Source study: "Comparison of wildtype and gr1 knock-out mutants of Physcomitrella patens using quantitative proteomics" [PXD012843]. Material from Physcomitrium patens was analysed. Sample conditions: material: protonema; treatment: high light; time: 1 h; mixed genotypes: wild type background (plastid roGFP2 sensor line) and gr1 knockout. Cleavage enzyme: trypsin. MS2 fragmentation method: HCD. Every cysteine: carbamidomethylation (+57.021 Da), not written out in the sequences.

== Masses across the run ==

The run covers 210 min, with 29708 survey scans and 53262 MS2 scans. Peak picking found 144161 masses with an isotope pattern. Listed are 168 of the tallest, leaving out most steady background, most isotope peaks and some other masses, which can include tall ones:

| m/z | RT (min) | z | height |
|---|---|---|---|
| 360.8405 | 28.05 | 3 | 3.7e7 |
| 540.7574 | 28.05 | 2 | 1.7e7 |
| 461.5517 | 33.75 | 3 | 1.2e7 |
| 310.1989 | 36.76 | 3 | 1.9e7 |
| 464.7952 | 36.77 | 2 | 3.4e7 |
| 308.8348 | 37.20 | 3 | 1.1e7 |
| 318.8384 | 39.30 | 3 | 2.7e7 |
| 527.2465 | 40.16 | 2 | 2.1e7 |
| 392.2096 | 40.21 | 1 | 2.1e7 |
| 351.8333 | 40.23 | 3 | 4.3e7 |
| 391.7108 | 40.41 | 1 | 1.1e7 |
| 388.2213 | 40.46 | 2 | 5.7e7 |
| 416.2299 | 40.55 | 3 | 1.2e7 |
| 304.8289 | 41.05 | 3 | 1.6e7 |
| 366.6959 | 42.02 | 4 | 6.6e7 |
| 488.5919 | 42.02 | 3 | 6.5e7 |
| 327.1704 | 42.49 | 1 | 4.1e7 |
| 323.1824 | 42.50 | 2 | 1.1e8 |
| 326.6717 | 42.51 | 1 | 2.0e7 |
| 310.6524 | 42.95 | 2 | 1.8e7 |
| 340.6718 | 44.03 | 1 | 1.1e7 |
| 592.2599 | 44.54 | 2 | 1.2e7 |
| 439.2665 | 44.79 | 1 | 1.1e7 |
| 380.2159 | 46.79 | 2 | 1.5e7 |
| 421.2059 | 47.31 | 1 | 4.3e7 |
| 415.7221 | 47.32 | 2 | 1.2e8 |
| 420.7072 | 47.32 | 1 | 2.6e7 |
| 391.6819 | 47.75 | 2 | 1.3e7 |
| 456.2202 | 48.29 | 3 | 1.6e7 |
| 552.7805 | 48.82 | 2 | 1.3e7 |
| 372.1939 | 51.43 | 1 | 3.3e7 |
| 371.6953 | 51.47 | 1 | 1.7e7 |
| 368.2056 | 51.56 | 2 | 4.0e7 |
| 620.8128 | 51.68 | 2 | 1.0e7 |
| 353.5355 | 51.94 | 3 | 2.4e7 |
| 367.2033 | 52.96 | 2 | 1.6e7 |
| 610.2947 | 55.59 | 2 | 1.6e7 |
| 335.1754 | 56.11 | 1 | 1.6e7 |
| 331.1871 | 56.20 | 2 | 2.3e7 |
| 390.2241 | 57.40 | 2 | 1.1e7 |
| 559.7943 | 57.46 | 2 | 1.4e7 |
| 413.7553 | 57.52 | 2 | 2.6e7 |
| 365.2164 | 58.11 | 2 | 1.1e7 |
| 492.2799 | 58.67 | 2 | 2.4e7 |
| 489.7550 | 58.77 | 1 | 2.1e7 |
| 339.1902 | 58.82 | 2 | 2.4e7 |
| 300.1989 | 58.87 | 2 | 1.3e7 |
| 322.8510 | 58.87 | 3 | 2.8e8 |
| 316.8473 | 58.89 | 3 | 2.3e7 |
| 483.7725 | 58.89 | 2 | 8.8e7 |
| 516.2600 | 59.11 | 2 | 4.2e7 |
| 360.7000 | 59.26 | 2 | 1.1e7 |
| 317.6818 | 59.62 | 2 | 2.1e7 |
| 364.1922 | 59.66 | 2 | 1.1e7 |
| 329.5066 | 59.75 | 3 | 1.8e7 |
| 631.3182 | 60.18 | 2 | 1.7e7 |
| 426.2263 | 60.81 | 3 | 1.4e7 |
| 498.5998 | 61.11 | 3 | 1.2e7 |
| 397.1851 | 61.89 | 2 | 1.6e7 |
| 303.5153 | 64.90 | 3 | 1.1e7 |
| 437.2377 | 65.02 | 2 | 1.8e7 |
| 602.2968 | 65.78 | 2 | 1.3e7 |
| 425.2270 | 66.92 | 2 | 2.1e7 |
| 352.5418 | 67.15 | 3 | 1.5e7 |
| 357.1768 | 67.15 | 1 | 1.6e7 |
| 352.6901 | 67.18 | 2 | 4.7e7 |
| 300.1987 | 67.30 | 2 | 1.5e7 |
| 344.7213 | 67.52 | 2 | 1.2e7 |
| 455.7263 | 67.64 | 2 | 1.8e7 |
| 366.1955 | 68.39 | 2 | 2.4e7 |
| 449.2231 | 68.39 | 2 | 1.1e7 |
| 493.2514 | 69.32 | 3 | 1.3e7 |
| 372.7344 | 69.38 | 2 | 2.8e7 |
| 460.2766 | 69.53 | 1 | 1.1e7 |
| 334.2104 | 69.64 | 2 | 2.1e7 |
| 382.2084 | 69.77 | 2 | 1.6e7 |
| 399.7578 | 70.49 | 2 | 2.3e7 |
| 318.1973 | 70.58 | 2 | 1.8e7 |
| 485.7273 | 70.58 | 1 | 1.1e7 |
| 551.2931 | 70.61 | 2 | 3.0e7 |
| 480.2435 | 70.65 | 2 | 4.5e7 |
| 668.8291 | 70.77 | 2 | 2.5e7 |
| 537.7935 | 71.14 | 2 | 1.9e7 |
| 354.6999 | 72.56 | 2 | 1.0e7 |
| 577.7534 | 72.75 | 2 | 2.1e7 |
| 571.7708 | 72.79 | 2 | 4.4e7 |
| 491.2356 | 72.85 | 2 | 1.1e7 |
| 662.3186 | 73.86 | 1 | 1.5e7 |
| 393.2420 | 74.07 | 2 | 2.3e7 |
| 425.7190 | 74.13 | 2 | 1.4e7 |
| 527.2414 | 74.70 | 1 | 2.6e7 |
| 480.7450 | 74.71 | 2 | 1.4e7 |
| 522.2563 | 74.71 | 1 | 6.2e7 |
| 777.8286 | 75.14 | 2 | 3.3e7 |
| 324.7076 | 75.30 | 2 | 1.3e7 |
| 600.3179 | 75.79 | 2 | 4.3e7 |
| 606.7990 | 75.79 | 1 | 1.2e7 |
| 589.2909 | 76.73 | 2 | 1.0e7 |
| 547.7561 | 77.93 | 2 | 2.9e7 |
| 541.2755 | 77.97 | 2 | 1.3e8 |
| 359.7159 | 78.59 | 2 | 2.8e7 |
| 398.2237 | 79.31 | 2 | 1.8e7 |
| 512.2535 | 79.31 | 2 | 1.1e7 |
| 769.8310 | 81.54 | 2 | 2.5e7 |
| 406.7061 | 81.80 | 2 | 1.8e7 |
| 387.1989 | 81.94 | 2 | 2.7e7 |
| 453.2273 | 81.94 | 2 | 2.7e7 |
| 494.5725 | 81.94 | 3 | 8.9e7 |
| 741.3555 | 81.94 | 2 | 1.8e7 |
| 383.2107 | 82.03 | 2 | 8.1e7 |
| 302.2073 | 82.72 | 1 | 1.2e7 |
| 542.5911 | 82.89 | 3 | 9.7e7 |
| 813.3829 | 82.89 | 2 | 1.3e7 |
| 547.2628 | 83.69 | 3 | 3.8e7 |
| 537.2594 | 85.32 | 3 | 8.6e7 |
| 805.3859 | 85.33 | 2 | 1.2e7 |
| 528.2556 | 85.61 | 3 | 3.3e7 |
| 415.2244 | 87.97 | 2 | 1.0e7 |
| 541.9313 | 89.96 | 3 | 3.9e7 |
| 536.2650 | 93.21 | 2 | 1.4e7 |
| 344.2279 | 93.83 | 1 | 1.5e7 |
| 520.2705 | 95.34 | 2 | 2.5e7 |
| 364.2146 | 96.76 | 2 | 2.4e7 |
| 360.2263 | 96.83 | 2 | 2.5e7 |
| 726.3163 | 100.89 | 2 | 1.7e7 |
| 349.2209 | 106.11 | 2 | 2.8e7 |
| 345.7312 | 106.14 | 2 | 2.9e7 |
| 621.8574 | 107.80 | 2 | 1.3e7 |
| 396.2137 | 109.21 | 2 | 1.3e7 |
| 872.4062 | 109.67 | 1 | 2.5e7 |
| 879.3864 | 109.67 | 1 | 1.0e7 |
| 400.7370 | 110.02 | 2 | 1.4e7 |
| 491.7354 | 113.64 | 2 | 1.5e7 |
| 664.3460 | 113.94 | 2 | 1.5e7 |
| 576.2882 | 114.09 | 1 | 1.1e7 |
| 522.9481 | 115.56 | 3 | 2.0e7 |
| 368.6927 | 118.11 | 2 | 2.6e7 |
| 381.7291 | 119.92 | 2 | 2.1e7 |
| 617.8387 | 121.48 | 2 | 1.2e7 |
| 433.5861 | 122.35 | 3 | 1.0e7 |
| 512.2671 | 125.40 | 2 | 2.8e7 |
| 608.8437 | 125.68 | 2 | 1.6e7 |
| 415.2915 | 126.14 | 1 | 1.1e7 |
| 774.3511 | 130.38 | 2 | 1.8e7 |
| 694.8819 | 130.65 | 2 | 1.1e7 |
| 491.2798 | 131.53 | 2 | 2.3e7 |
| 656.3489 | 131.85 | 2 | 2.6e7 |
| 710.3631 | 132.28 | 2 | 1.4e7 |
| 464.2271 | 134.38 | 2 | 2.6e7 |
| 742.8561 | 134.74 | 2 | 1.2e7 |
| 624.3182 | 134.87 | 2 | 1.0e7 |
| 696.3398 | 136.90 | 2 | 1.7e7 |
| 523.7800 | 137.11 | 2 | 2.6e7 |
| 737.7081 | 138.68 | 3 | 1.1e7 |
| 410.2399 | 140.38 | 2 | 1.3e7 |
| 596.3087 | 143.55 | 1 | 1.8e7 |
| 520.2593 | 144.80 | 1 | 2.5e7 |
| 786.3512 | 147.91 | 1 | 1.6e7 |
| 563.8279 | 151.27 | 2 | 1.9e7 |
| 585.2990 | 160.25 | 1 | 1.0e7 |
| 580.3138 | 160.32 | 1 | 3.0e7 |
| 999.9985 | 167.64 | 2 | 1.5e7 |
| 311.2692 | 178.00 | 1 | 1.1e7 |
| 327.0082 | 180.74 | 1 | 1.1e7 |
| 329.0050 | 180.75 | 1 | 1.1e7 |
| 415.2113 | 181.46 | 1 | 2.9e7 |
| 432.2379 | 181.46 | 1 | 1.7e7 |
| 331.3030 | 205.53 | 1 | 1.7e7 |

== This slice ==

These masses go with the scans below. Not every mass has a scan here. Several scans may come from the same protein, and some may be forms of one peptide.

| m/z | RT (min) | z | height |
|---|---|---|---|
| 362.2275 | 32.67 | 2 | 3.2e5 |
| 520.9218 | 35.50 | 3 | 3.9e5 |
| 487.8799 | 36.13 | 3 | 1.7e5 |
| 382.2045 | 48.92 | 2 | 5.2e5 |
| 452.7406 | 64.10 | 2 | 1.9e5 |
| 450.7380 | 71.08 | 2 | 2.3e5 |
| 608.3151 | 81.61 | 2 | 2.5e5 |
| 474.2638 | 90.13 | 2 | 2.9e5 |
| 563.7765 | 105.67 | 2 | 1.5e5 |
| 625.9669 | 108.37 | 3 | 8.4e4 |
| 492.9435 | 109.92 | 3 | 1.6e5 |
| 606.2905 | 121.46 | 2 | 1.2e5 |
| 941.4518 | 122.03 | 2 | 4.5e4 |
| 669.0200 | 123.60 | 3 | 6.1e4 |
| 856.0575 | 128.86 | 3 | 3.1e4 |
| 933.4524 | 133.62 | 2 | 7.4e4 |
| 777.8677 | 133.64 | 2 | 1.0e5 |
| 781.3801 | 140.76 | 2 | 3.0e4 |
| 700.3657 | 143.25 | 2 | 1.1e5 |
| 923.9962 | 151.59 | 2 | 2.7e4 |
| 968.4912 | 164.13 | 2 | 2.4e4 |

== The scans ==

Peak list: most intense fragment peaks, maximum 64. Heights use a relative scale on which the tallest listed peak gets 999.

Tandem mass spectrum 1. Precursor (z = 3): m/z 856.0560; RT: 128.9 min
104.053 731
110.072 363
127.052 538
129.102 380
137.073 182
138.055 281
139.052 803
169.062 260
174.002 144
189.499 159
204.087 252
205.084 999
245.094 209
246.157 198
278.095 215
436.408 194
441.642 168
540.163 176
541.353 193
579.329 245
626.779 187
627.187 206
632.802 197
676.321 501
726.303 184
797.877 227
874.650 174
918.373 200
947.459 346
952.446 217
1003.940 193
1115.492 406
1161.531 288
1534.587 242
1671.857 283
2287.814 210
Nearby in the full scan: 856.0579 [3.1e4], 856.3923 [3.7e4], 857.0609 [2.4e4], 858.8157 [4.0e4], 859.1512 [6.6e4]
Matched peaks:
579.329  y4
952.446  y7 +EED
1115.492  y8 +Y
626.779  y9 2+ +H
676.321  y10 2+ +V
797.877  y12 2+ +KD
947.459  y15 2+ +LAD
1161.531  y19 2+
245.094  b2 +[Acetyl]-AM
104.053  imm(M)
110.072  imm(H)
Peptide call: [Acetyl]-AMGNQELADKDVHYEEDYIQR
Confidence: probable, 90%
Protein: Serine aminopeptidase S33 domain-containing protein (LOC112288992, A9SHR3)

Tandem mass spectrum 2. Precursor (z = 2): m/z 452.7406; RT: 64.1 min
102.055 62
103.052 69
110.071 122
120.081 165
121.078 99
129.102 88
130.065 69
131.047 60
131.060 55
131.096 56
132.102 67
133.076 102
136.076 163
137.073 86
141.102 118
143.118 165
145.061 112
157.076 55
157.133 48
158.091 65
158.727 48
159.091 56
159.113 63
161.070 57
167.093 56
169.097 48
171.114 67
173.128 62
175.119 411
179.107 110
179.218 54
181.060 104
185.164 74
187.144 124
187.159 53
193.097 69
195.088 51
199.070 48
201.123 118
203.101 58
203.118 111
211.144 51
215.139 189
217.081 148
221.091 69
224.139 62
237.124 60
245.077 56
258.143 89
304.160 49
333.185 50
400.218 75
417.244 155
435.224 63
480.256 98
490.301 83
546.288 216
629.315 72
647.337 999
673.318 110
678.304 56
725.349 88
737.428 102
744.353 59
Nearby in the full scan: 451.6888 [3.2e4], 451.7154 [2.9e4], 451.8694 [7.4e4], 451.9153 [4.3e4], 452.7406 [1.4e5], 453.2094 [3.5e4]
Matched peaks:
175.119  y1 +R
304.160  y2 +E
417.244  y3 +I
546.288  y4 +E
647.337  y5 +T
145.061  b2 +SG
258.143  b3 +I
158.091  y1-NH3
400.218  y3-NH3
629.315  y5-H2O
102.055  imm(E)
Peptide call: SGITEIER
Confidence: secure, 99%
Protein: 3-oxoacyl-[acyl-carrier-protein] synthase I, chloroplastic (LOC112277887, A0A7I4CYI8)

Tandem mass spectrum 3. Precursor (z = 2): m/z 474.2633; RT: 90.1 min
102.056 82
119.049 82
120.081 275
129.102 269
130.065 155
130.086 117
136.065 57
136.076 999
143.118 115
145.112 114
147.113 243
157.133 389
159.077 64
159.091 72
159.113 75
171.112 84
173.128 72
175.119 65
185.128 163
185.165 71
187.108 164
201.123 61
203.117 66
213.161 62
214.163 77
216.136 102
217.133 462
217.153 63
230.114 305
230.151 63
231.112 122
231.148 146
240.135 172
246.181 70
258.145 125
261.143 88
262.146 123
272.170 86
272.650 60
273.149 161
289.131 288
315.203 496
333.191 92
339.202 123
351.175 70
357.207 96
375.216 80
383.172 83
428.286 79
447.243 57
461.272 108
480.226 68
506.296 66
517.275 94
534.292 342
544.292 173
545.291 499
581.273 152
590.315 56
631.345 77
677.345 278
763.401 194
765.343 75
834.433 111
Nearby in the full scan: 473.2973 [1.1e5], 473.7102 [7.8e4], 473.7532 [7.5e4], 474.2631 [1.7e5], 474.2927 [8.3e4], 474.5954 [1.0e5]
Matched peaks:
147.113  y1 +K
315.203  y3 +PA
428.286  y4 +I
763.401  y7 +GYD
834.433  y8 +A
185.128  b2 +LA
129.102  y1-H2O
130.086  y1-NH3
201.123  y2-NH3
157.133  a2
136.076  imm(Y)
Peptide call: LAGYDIPAK
Confidence: secure, 99%
Protein: Cytochrome P450 (LOC112289701, A9SLQ9)

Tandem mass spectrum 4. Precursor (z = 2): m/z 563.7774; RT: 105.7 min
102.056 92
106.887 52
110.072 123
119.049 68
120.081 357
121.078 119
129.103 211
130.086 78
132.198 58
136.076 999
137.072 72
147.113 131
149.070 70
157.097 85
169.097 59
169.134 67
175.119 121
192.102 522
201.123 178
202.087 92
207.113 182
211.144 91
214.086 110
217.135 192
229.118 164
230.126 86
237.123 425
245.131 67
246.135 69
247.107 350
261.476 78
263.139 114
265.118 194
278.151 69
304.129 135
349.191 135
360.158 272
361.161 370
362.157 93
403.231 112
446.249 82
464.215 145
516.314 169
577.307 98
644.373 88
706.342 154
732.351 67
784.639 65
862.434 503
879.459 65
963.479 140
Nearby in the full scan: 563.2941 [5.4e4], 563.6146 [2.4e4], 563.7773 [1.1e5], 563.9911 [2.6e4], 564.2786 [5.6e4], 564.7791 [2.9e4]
Matched peaks:
147.113  y1 +K
278.151  y2 +M
349.191  y3 +A
464.215  y4 +D
577.307  y5 +L
706.342  y6 +E
862.434  y8 +GV
963.479  y9 +T
265.118  b2 +YT
129.103  y1-H2O
130.086  y1-NH3
247.107  b2-H2O
304.129  b3-H2O
237.123  a2
157.097  int. GV
201.123  int. VE-CO
229.118  int. VE
102.056  imm(E)
136.076  imm(Y)
Peptide call: YTGVELDAMK
Confidence: secure, 99%
Protein: PCI domain-containing protein (LOC112280302, A0A2K1KSV0)

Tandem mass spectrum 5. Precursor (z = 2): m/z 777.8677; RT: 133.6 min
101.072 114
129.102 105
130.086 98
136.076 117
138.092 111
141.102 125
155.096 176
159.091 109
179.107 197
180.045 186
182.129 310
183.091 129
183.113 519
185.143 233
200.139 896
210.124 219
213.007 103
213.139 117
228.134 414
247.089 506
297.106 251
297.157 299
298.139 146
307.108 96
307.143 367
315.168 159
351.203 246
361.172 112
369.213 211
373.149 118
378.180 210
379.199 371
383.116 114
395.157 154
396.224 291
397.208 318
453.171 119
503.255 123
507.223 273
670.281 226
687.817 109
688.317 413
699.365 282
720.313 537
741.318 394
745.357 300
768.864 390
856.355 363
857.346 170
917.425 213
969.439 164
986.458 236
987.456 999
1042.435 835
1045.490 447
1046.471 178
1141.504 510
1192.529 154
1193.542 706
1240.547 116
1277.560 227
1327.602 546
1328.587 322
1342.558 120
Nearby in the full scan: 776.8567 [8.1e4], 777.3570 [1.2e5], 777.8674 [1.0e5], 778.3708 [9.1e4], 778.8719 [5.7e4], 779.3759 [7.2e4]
Matched peaks:
307.143  y2 +CK
378.180  y3 +A
507.223  y4 +E
670.281  y5 +Y
741.318  y6 +A
856.355  y7 +D
1042.435  y8 +W
1141.504  y9 +V
1240.547  y10 +V
1327.602  y11 +S
228.134  b2 +QV
315.168  b3 +S
129.102  y1-H2O
130.086  y1-NH3
210.124  b2-H2O
297.157  b3-H2O
298.139  b3-NH3
396.224  b4-H2O
397.208  b4-NH3
101.072  a1
200.139  a2
768.864  precursor-H2O 2+
373.149  int. WDA
136.076  imm(Y)
159.091  imm(W)
Peptide call: QVSVVWDAYEACK
Confidence: secure, 99%
Protein: UDP-glucose 6-dehydrogenase (LOC112275958, A9S5J4)

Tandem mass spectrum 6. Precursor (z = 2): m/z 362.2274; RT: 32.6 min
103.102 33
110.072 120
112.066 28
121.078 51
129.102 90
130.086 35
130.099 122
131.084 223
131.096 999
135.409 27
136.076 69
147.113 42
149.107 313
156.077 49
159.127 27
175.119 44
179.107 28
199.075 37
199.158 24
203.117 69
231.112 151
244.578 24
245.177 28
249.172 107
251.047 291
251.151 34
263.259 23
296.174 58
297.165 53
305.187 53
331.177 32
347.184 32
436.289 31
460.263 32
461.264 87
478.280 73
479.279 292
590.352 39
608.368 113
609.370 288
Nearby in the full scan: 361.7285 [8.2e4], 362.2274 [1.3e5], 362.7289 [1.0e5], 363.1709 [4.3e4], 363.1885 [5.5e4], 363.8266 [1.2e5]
Matched peaks: no ion series assigned
Peptide call: unknown

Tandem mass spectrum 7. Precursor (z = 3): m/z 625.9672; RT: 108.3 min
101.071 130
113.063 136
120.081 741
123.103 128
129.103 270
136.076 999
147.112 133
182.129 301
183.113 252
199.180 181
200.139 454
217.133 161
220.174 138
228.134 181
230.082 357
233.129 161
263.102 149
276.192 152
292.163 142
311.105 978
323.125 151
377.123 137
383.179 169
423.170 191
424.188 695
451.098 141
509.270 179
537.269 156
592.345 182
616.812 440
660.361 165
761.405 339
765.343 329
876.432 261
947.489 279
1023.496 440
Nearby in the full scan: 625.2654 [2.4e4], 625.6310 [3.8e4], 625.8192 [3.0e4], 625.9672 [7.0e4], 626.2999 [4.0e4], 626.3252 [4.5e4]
Matched peaks:
377.123  y3 +NDE
765.343  y6 +PYK
383.179  y6 2+
592.345  b5
947.489  b8 +PEE
199.180  a2
424.188  int. YPY
136.076  imm(Y)
Peptide call: LLEHVPEEYPYKNDE isolated at M+1
Confidence: favoured, 65%
Competing matches: something else (outside chance, 35%)
Protein: Trafficking protein particle complex subunit (LOC112283479, A9STP5), if the peptide is right

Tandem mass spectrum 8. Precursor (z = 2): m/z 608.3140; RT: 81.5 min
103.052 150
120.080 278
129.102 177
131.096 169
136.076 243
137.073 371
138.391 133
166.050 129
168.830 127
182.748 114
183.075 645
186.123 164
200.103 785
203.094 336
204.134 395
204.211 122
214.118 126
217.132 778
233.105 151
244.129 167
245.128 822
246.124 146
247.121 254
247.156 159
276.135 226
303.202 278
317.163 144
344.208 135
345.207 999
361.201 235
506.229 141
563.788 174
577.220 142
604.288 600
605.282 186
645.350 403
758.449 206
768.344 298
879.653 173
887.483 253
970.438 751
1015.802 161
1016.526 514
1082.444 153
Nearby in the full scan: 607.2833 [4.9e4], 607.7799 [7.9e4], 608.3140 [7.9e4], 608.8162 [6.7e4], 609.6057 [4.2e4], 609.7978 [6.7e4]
Matched peaks:
204.134  y2 +GK
303.202  y3 +V
645.350  y6 +DQV
887.483  y8 +EI
1016.526  y9 +E
200.103  b2 +AQ
129.102  y1-H2O
186.123  y2-H2O
563.788  y10-H2O 2+
183.075  b2-NH3
Peptide call: AQEEIDQVVGK
Confidence: secure, 99%
Protein: Cytochrome P450 (LOC112289701, A9SLQ9)

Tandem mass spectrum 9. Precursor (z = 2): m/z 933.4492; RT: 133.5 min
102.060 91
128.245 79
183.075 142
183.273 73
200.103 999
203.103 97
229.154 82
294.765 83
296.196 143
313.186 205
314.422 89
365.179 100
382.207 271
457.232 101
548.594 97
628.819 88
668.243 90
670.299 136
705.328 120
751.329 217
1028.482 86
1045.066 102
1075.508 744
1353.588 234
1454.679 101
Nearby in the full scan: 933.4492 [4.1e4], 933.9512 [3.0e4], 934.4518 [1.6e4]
Matched peaks:
751.329  y6
1075.508  y9 +PQV
1353.588  y11 +YD
200.103  b2 +AQ
313.186  b3 +I
183.075  b2-NH3
382.207  b4-H2O
670.299  int. PQVTED
Peptide call: AQISIYDPQVTEDQMK
Confidence: probable, 90%
Protein: a variant or close relative of UDP-glucose 6-dehydrogenase (LOC112275958, A9S5J4)

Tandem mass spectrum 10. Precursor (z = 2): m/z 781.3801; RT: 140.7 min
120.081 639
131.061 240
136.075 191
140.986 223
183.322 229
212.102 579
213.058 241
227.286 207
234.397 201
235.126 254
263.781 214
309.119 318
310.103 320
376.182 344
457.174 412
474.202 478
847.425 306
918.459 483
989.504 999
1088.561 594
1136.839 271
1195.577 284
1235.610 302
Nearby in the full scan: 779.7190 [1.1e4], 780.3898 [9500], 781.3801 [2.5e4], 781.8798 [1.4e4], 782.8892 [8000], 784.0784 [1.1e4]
Matched peaks:
376.182  y4
847.425  y9
918.459  y10 +A
989.504  y11 +A
1088.561  y12 +V
1235.610  y13 +F
212.102  b2 +NP
474.202  b4 +DF
309.119  b3-H2O
310.103  b3-NH3
457.174  b4-NH3
120.081  imm(F)
Peptide call: NPDFVAAATEAVGGDK
Confidence: probable, 90%
Protein: Rhodanese domain-containing protein (LOC112282484, A0A2K1KIA3)

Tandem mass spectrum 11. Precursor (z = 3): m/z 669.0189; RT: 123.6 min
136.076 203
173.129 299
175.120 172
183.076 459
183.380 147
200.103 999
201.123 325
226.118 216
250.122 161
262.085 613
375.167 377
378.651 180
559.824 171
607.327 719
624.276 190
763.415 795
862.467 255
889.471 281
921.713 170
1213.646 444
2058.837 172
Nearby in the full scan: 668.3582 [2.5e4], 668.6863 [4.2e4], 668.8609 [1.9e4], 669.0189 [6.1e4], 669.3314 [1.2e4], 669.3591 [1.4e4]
Matched peaks:
175.120  y1 +R
889.471  y7
1213.646  y10 +PQV
607.327  y10 2+
200.103  b2 +AQ
183.076  b2-NH3
173.129  int. LS-CO
201.123  int. LS
226.118  int. PQ
136.076  imm(Y)
Peptide call: AQLSIYDPQVTEDQIKR isolated at M+1
Confidence: probable, 90%
Protein: UDP-glucose 6-dehydrogenase (LOC112275958, A9S5J4)

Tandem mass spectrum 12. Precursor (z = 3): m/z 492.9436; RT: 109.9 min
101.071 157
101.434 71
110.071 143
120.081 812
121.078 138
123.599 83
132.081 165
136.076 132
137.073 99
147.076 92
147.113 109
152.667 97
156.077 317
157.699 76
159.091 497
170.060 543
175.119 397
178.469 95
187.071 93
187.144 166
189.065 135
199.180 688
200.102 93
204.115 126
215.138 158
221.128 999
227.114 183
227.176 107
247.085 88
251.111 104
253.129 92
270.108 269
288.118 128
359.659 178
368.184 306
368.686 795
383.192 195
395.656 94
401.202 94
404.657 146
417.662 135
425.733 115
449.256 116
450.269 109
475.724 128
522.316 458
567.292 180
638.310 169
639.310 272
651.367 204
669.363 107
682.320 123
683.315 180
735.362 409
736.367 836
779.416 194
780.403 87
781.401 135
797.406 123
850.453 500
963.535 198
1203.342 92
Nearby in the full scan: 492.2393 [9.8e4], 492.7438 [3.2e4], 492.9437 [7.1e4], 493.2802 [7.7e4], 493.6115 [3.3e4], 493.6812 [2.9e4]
Matched peaks:
175.119  y1 +R
522.316  y4 +PLH
651.367  y5 +E
779.416  y6 +Q
850.453  y7 +A
425.733  y7 2+
963.535  y8 +I
227.176  b2 +IL
199.180  a2
270.108  int. DAT-H2O
288.118  int. DAT
401.202  int. LDAT
101.071  imm(Q)
110.071  imm(H)
Peptide call: ILDATIAQEPLHR
Confidence: secure, 99%
Protein: SNU114 homolog (LOC112278359, A9TEJ6)

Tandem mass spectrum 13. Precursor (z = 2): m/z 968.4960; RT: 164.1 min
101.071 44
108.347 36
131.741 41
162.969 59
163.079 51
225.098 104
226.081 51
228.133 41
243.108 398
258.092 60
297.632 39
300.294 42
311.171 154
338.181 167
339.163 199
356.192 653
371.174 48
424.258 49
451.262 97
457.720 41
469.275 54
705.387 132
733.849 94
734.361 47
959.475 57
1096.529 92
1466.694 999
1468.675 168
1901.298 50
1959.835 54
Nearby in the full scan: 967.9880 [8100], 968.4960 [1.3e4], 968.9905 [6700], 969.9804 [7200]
Matched peaks: no ion series assigned
Peptide call: no confident match

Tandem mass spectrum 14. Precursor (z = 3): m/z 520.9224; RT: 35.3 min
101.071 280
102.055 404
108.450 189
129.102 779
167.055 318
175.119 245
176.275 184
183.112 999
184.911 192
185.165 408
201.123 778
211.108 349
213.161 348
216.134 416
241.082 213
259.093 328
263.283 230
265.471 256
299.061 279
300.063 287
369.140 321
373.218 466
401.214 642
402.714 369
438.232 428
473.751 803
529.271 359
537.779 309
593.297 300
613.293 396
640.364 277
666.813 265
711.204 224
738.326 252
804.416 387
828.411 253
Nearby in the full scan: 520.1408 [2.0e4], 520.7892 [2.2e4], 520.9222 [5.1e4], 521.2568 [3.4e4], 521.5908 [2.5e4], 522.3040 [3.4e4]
Matched peaks:
175.119  y1 +R
373.218  y3 +PT
804.416  y7
402.714  y7 2+
438.232  y8 2+ +A
473.751  y9 2+ +A
537.779  y10 2+ +Q
529.271  y10-NH3 2+
593.297  y11-H2O 2+
211.108  b2-H2O
102.055  a1
201.123  a2
241.082  int. EE-H2O
259.093  int. EE
101.071  imm(Q)
Peptide call: EVEEQAATSDKPTR
Confidence: secure, 99%
Protein: Rhodanese domain-containing protein (LOC112282484, A0A2K1KIA3)

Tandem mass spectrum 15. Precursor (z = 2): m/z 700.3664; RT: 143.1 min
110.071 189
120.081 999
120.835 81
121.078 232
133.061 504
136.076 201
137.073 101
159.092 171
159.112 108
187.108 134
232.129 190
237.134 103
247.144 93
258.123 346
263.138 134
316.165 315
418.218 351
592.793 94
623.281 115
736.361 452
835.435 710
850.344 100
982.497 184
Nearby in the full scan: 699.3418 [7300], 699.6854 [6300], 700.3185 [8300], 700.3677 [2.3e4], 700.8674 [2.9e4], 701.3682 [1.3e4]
Matched peaks:
133.061  y1 +N
232.129  y2 +V
237.134  b2 +HV
623.281  b6
736.361  b7 +I
835.435  b8 +V
418.218  b8 2+
982.497  b9 +F
159.112  int. VS-CO
187.108  int. VS
247.144  int. VF
110.071  imm(H)
120.081  imm(F)
Peptide call: HVAEADIVFVSVN
Confidence: secure, 99%
Protein: UDP-glucose 6-dehydrogenase (LOC112275958, A9S5J4)

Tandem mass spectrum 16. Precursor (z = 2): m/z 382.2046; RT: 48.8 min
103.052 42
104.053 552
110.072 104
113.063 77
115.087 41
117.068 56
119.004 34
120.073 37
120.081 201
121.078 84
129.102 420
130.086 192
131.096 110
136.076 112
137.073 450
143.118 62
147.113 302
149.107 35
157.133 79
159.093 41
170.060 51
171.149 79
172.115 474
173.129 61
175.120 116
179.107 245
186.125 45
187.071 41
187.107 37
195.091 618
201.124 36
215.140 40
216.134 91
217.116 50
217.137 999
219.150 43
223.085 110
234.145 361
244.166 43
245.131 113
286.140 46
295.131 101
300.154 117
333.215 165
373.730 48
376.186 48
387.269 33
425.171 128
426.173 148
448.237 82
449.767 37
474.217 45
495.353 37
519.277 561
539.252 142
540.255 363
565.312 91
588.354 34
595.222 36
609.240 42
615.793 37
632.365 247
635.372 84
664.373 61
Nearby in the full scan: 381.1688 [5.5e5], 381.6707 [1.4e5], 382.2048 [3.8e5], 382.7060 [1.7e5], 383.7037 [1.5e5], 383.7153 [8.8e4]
Matched peaks:
147.113  y1 +K
234.145  y2 +S
333.215  y3 +V
448.237  y4 +D
519.277  y5 +A
632.365  y6 +I
245.131  b2 +MI
129.102  y1-H2O
130.086  y1-NH3
216.134  y2-H2O
217.116  y2-NH3
217.137  a2
286.140  int. ADV
300.154  int. IAD
104.053  imm(M)
Peptide call: MIADVSK
Confidence: secure, 99%
Protein: UDP-glucose 6-dehydrogenase (LOC112275958, A9S5J4)

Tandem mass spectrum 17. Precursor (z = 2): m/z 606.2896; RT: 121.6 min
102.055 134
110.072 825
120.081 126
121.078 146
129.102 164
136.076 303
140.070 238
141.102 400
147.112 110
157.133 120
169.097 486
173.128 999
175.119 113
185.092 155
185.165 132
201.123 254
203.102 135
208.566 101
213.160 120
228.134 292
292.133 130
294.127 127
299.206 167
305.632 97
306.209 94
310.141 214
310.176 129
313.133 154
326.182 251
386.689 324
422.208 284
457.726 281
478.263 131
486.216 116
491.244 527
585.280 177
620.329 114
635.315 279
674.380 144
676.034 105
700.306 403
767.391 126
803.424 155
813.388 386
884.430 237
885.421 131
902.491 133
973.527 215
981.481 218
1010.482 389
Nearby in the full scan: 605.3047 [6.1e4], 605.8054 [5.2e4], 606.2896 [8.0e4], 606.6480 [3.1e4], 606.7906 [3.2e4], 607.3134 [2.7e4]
Matched peaks:
326.182  y3 +HGL
486.216  y4 +C
585.280  y5 +V
700.306  y6 +D
813.388  y7 +I
884.430  y8 +A
981.481  y9 +P
491.244  y9 2+
310.141  b3-H2O
102.055  a1
203.102  a2
110.072  imm(H)
Peptide call: ETPAIDVCHGL
Confidence: secure, 99%
Protein: UDP-glucose 6-dehydrogenase (LOC112275958, A9S5J4)

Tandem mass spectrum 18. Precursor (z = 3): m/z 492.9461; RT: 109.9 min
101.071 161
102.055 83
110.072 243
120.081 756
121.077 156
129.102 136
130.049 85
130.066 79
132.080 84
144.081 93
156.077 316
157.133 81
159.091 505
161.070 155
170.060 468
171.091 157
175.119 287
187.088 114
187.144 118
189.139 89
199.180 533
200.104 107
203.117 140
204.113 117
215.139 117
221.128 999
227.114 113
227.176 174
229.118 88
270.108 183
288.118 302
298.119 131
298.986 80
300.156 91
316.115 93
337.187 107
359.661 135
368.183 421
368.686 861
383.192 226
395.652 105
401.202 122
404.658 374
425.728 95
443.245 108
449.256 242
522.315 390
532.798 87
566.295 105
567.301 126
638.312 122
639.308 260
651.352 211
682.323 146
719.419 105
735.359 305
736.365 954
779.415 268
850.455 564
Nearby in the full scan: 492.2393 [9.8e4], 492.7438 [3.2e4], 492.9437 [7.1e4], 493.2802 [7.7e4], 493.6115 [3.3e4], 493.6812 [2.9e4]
The same precursor as scan 12 and at about the same time. The peaks in common include that scan's b2, y1, y4, y5, y6, y7 and y7 2+.
Matched peaks:
175.119  y1 +R
522.315  y4 +PLH
651.352  y5 +E
779.415  y6 +Q
850.455  y7 +A
425.728  y7 2+
532.798  y9 2+ +TI
227.176  b2 +IL
199.180  a2
270.108  int. DAT-H2O
288.118  int. DAT
300.156  int. LDA
401.202  int. LDAT
101.071  imm(Q)
102.055  imm(E)
110.072  imm(H)
Peptide call: ILDATIAQEPLHR
Confidence: secure, 99%
Protein: SNU114 homolog (LOC112278359, A9TEJ6)

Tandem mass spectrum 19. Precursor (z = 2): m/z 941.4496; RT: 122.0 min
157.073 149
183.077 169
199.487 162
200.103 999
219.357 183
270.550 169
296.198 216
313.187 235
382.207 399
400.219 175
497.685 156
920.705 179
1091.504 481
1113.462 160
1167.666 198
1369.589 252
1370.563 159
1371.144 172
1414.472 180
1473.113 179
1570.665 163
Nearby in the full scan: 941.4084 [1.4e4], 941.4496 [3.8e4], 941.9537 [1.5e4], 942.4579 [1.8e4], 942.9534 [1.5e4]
Relative to scan 9, this peptide measures about 16.00 Da heavier. Shared peaks include scan 9's b2 and b3. Shifted by that mass: scan 9's y9 to 1091.504, y11 to 1369.589.
Matched peaks:
1091.504  y9
1369.589  y11 +YD
200.103  b2 +AQ
313.187  b3 +I
400.219  b4 +S
183.077  b2-NH3
382.207  b4-H2O
Peptide call: AQISIYDPQVTEDQM[Oxidation]K
Confidence: probable, 90%
Protein: a variant or close relative of UDP-glucose 6-dehydrogenase (LOC112275958, A9S5J4)

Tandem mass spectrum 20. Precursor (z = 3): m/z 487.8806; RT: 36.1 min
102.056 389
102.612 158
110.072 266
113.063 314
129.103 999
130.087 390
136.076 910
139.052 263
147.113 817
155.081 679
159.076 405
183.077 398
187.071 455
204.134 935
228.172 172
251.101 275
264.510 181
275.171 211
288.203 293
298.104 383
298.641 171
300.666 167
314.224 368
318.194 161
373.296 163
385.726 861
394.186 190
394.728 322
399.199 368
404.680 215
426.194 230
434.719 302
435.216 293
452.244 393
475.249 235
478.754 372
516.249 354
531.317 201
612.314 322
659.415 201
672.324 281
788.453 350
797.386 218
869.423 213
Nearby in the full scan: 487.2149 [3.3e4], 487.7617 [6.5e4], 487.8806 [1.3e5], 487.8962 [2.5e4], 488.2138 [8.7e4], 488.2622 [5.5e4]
Matched peaks:
147.113  y1 +K
275.171  y3 +GA
475.249  y5 +AE
612.314  y6 +H
797.386  y8 +NA
399.199  y8 2+
434.719  y9 2+ +A
516.249  y10 2+ +Y
129.103  y1-H2O
130.087  y1-NH3
183.077  b2-H2O
298.104  b3-H2O
102.056  a1
394.186  int. ANAH
110.072  imm(H)
136.076  imm(Y)
Peptide call: EADDYANAHAEGAK
Confidence: secure, 99%
Protein: Rhodanese domain-containing protein (LOC112282484, A0A2K1KIA3)

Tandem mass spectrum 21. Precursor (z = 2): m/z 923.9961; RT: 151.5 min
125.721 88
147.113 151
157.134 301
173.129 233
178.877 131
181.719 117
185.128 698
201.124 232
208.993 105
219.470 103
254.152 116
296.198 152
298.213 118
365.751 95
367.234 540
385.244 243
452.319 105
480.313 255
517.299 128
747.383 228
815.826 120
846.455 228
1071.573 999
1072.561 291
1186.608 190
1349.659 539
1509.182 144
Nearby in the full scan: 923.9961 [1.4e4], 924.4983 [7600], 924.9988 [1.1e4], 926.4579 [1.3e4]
Matched peaks:
147.113  y1 +K
517.299  y4 +EQI
747.383  y6 +TE
846.455  y7 +V
1071.573  y9 +PQ
1186.608  y10 +D
1349.659  y11 +Y
185.128  b2 +AL
298.213  b3 +L
385.244  b4 +S
367.234  b4-H2O
480.313  b5-H2O
157.134  a2
173.129  int. LS-CO
201.124  int. LS
Peptide call: ALLSIYDPQVTEEQIK
Confidence: secure, 99%
Protein: a variant or close relative of UDP-glucose 6-dehydrogenase (LOC112275958, A9S5J4)

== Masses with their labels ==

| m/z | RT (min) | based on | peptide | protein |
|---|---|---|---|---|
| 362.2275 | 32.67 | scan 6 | unlabelled | - |
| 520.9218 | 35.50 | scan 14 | EVEEQAATSDKPTR | Rhodanese domain-containing protein (A0A2K1KIA3) |
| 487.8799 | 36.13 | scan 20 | EADDYANAHAEGAK | Rhodanese domain-containing protein (A0A2K1KIA3) |
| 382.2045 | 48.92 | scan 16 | MIADVSK | UDP-glucose 6-dehydrogenase (A9S5J4) |
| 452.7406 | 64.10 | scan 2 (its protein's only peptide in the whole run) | SGITEIER | 3-oxoacyl-[acyl-carrier-protein] synthase I, chloroplastic (A0A7I4CYI8) (rests on one peptide) |
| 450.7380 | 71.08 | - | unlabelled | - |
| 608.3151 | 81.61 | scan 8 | AQEEIDQVVGK | Cytochrome P450 (A9SLQ9) |
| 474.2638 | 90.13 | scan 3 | LAGYDIPAK | Cytochrome P450 (A9SLQ9) |
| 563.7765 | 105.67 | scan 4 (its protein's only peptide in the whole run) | YTGVELDAMK | PCI domain-containing protein (A0A2K1KSV0) (rests on one peptide) |
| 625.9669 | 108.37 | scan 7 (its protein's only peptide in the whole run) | LLEHVPEEYPYKNDE isolated at M+1 (uncertain) | Trafficking protein particle complex subunit (A9STP5), if the peptide is right (rests on one peptide) |
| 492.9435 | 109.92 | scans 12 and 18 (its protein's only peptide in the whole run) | ILDATIAQEPLHR | SNU114 homolog (A9TEJ6) (rests on one peptide) |
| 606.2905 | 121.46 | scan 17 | ETPAIDVCHGL | UDP-glucose 6-dehydrogenase (A9S5J4) |
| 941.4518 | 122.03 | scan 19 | AQISIYDPQVTEDQM[Oxidation]K | a variant or close relative of UDP-glucose 6-dehydrogenase (A9S5J4) |
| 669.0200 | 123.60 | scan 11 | AQLSIYDPQVTEDQIKR isolated at M+1 | UDP-glucose 6-dehydrogenase (A9S5J4) |
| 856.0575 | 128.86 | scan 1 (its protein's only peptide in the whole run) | [Acetyl]-AMGNQELADKDVHYEEDYIQR | Serine aminopeptidase S33 domain-containing protein (A9SHR3) (rests on one peptide) |
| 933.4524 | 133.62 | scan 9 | AQISIYDPQVTEDQMK | a variant or close relative of UDP-glucose 6-dehydrogenase (A9S5J4) |
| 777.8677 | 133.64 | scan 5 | QVSVVWDAYEACK | UDP-glucose 6-dehydrogenase (A9S5J4) |
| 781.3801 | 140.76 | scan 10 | NPDFVAAATEAVGGDK | Rhodanese domain-containing protein (A0A2K1KIA3) |
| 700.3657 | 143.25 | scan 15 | HVAEADIVFVSVN | UDP-glucose 6-dehydrogenase (A9S5J4) |
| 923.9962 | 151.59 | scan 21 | ALLSIYDPQVTEEQIK | a variant or close relative of UDP-glucose 6-dehydrogenase (A9S5J4) |
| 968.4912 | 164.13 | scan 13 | unlabelled | - |

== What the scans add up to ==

- Scans 3 and 8: 2 peptides of Cytochrome P450 (LOC112289701, A9SLQ9). These scans cover residues 333-343 and 386-394 of its 519 residues.
- Scans 5, 9, 11, 15, 16, 17, 19 and 21: 7 peptides of UDP-glucose 6-dehydrogenase (LOC112275958, A9S5J4) or of its close relatives.
- Scans 10, 14 and 20: 3 peptides of Rhodanese domain-containing protein (LOC112282484, A0A2K1KIA3). These scans cover residues 44-57, 139-152 and 186-201 of its 278 residues.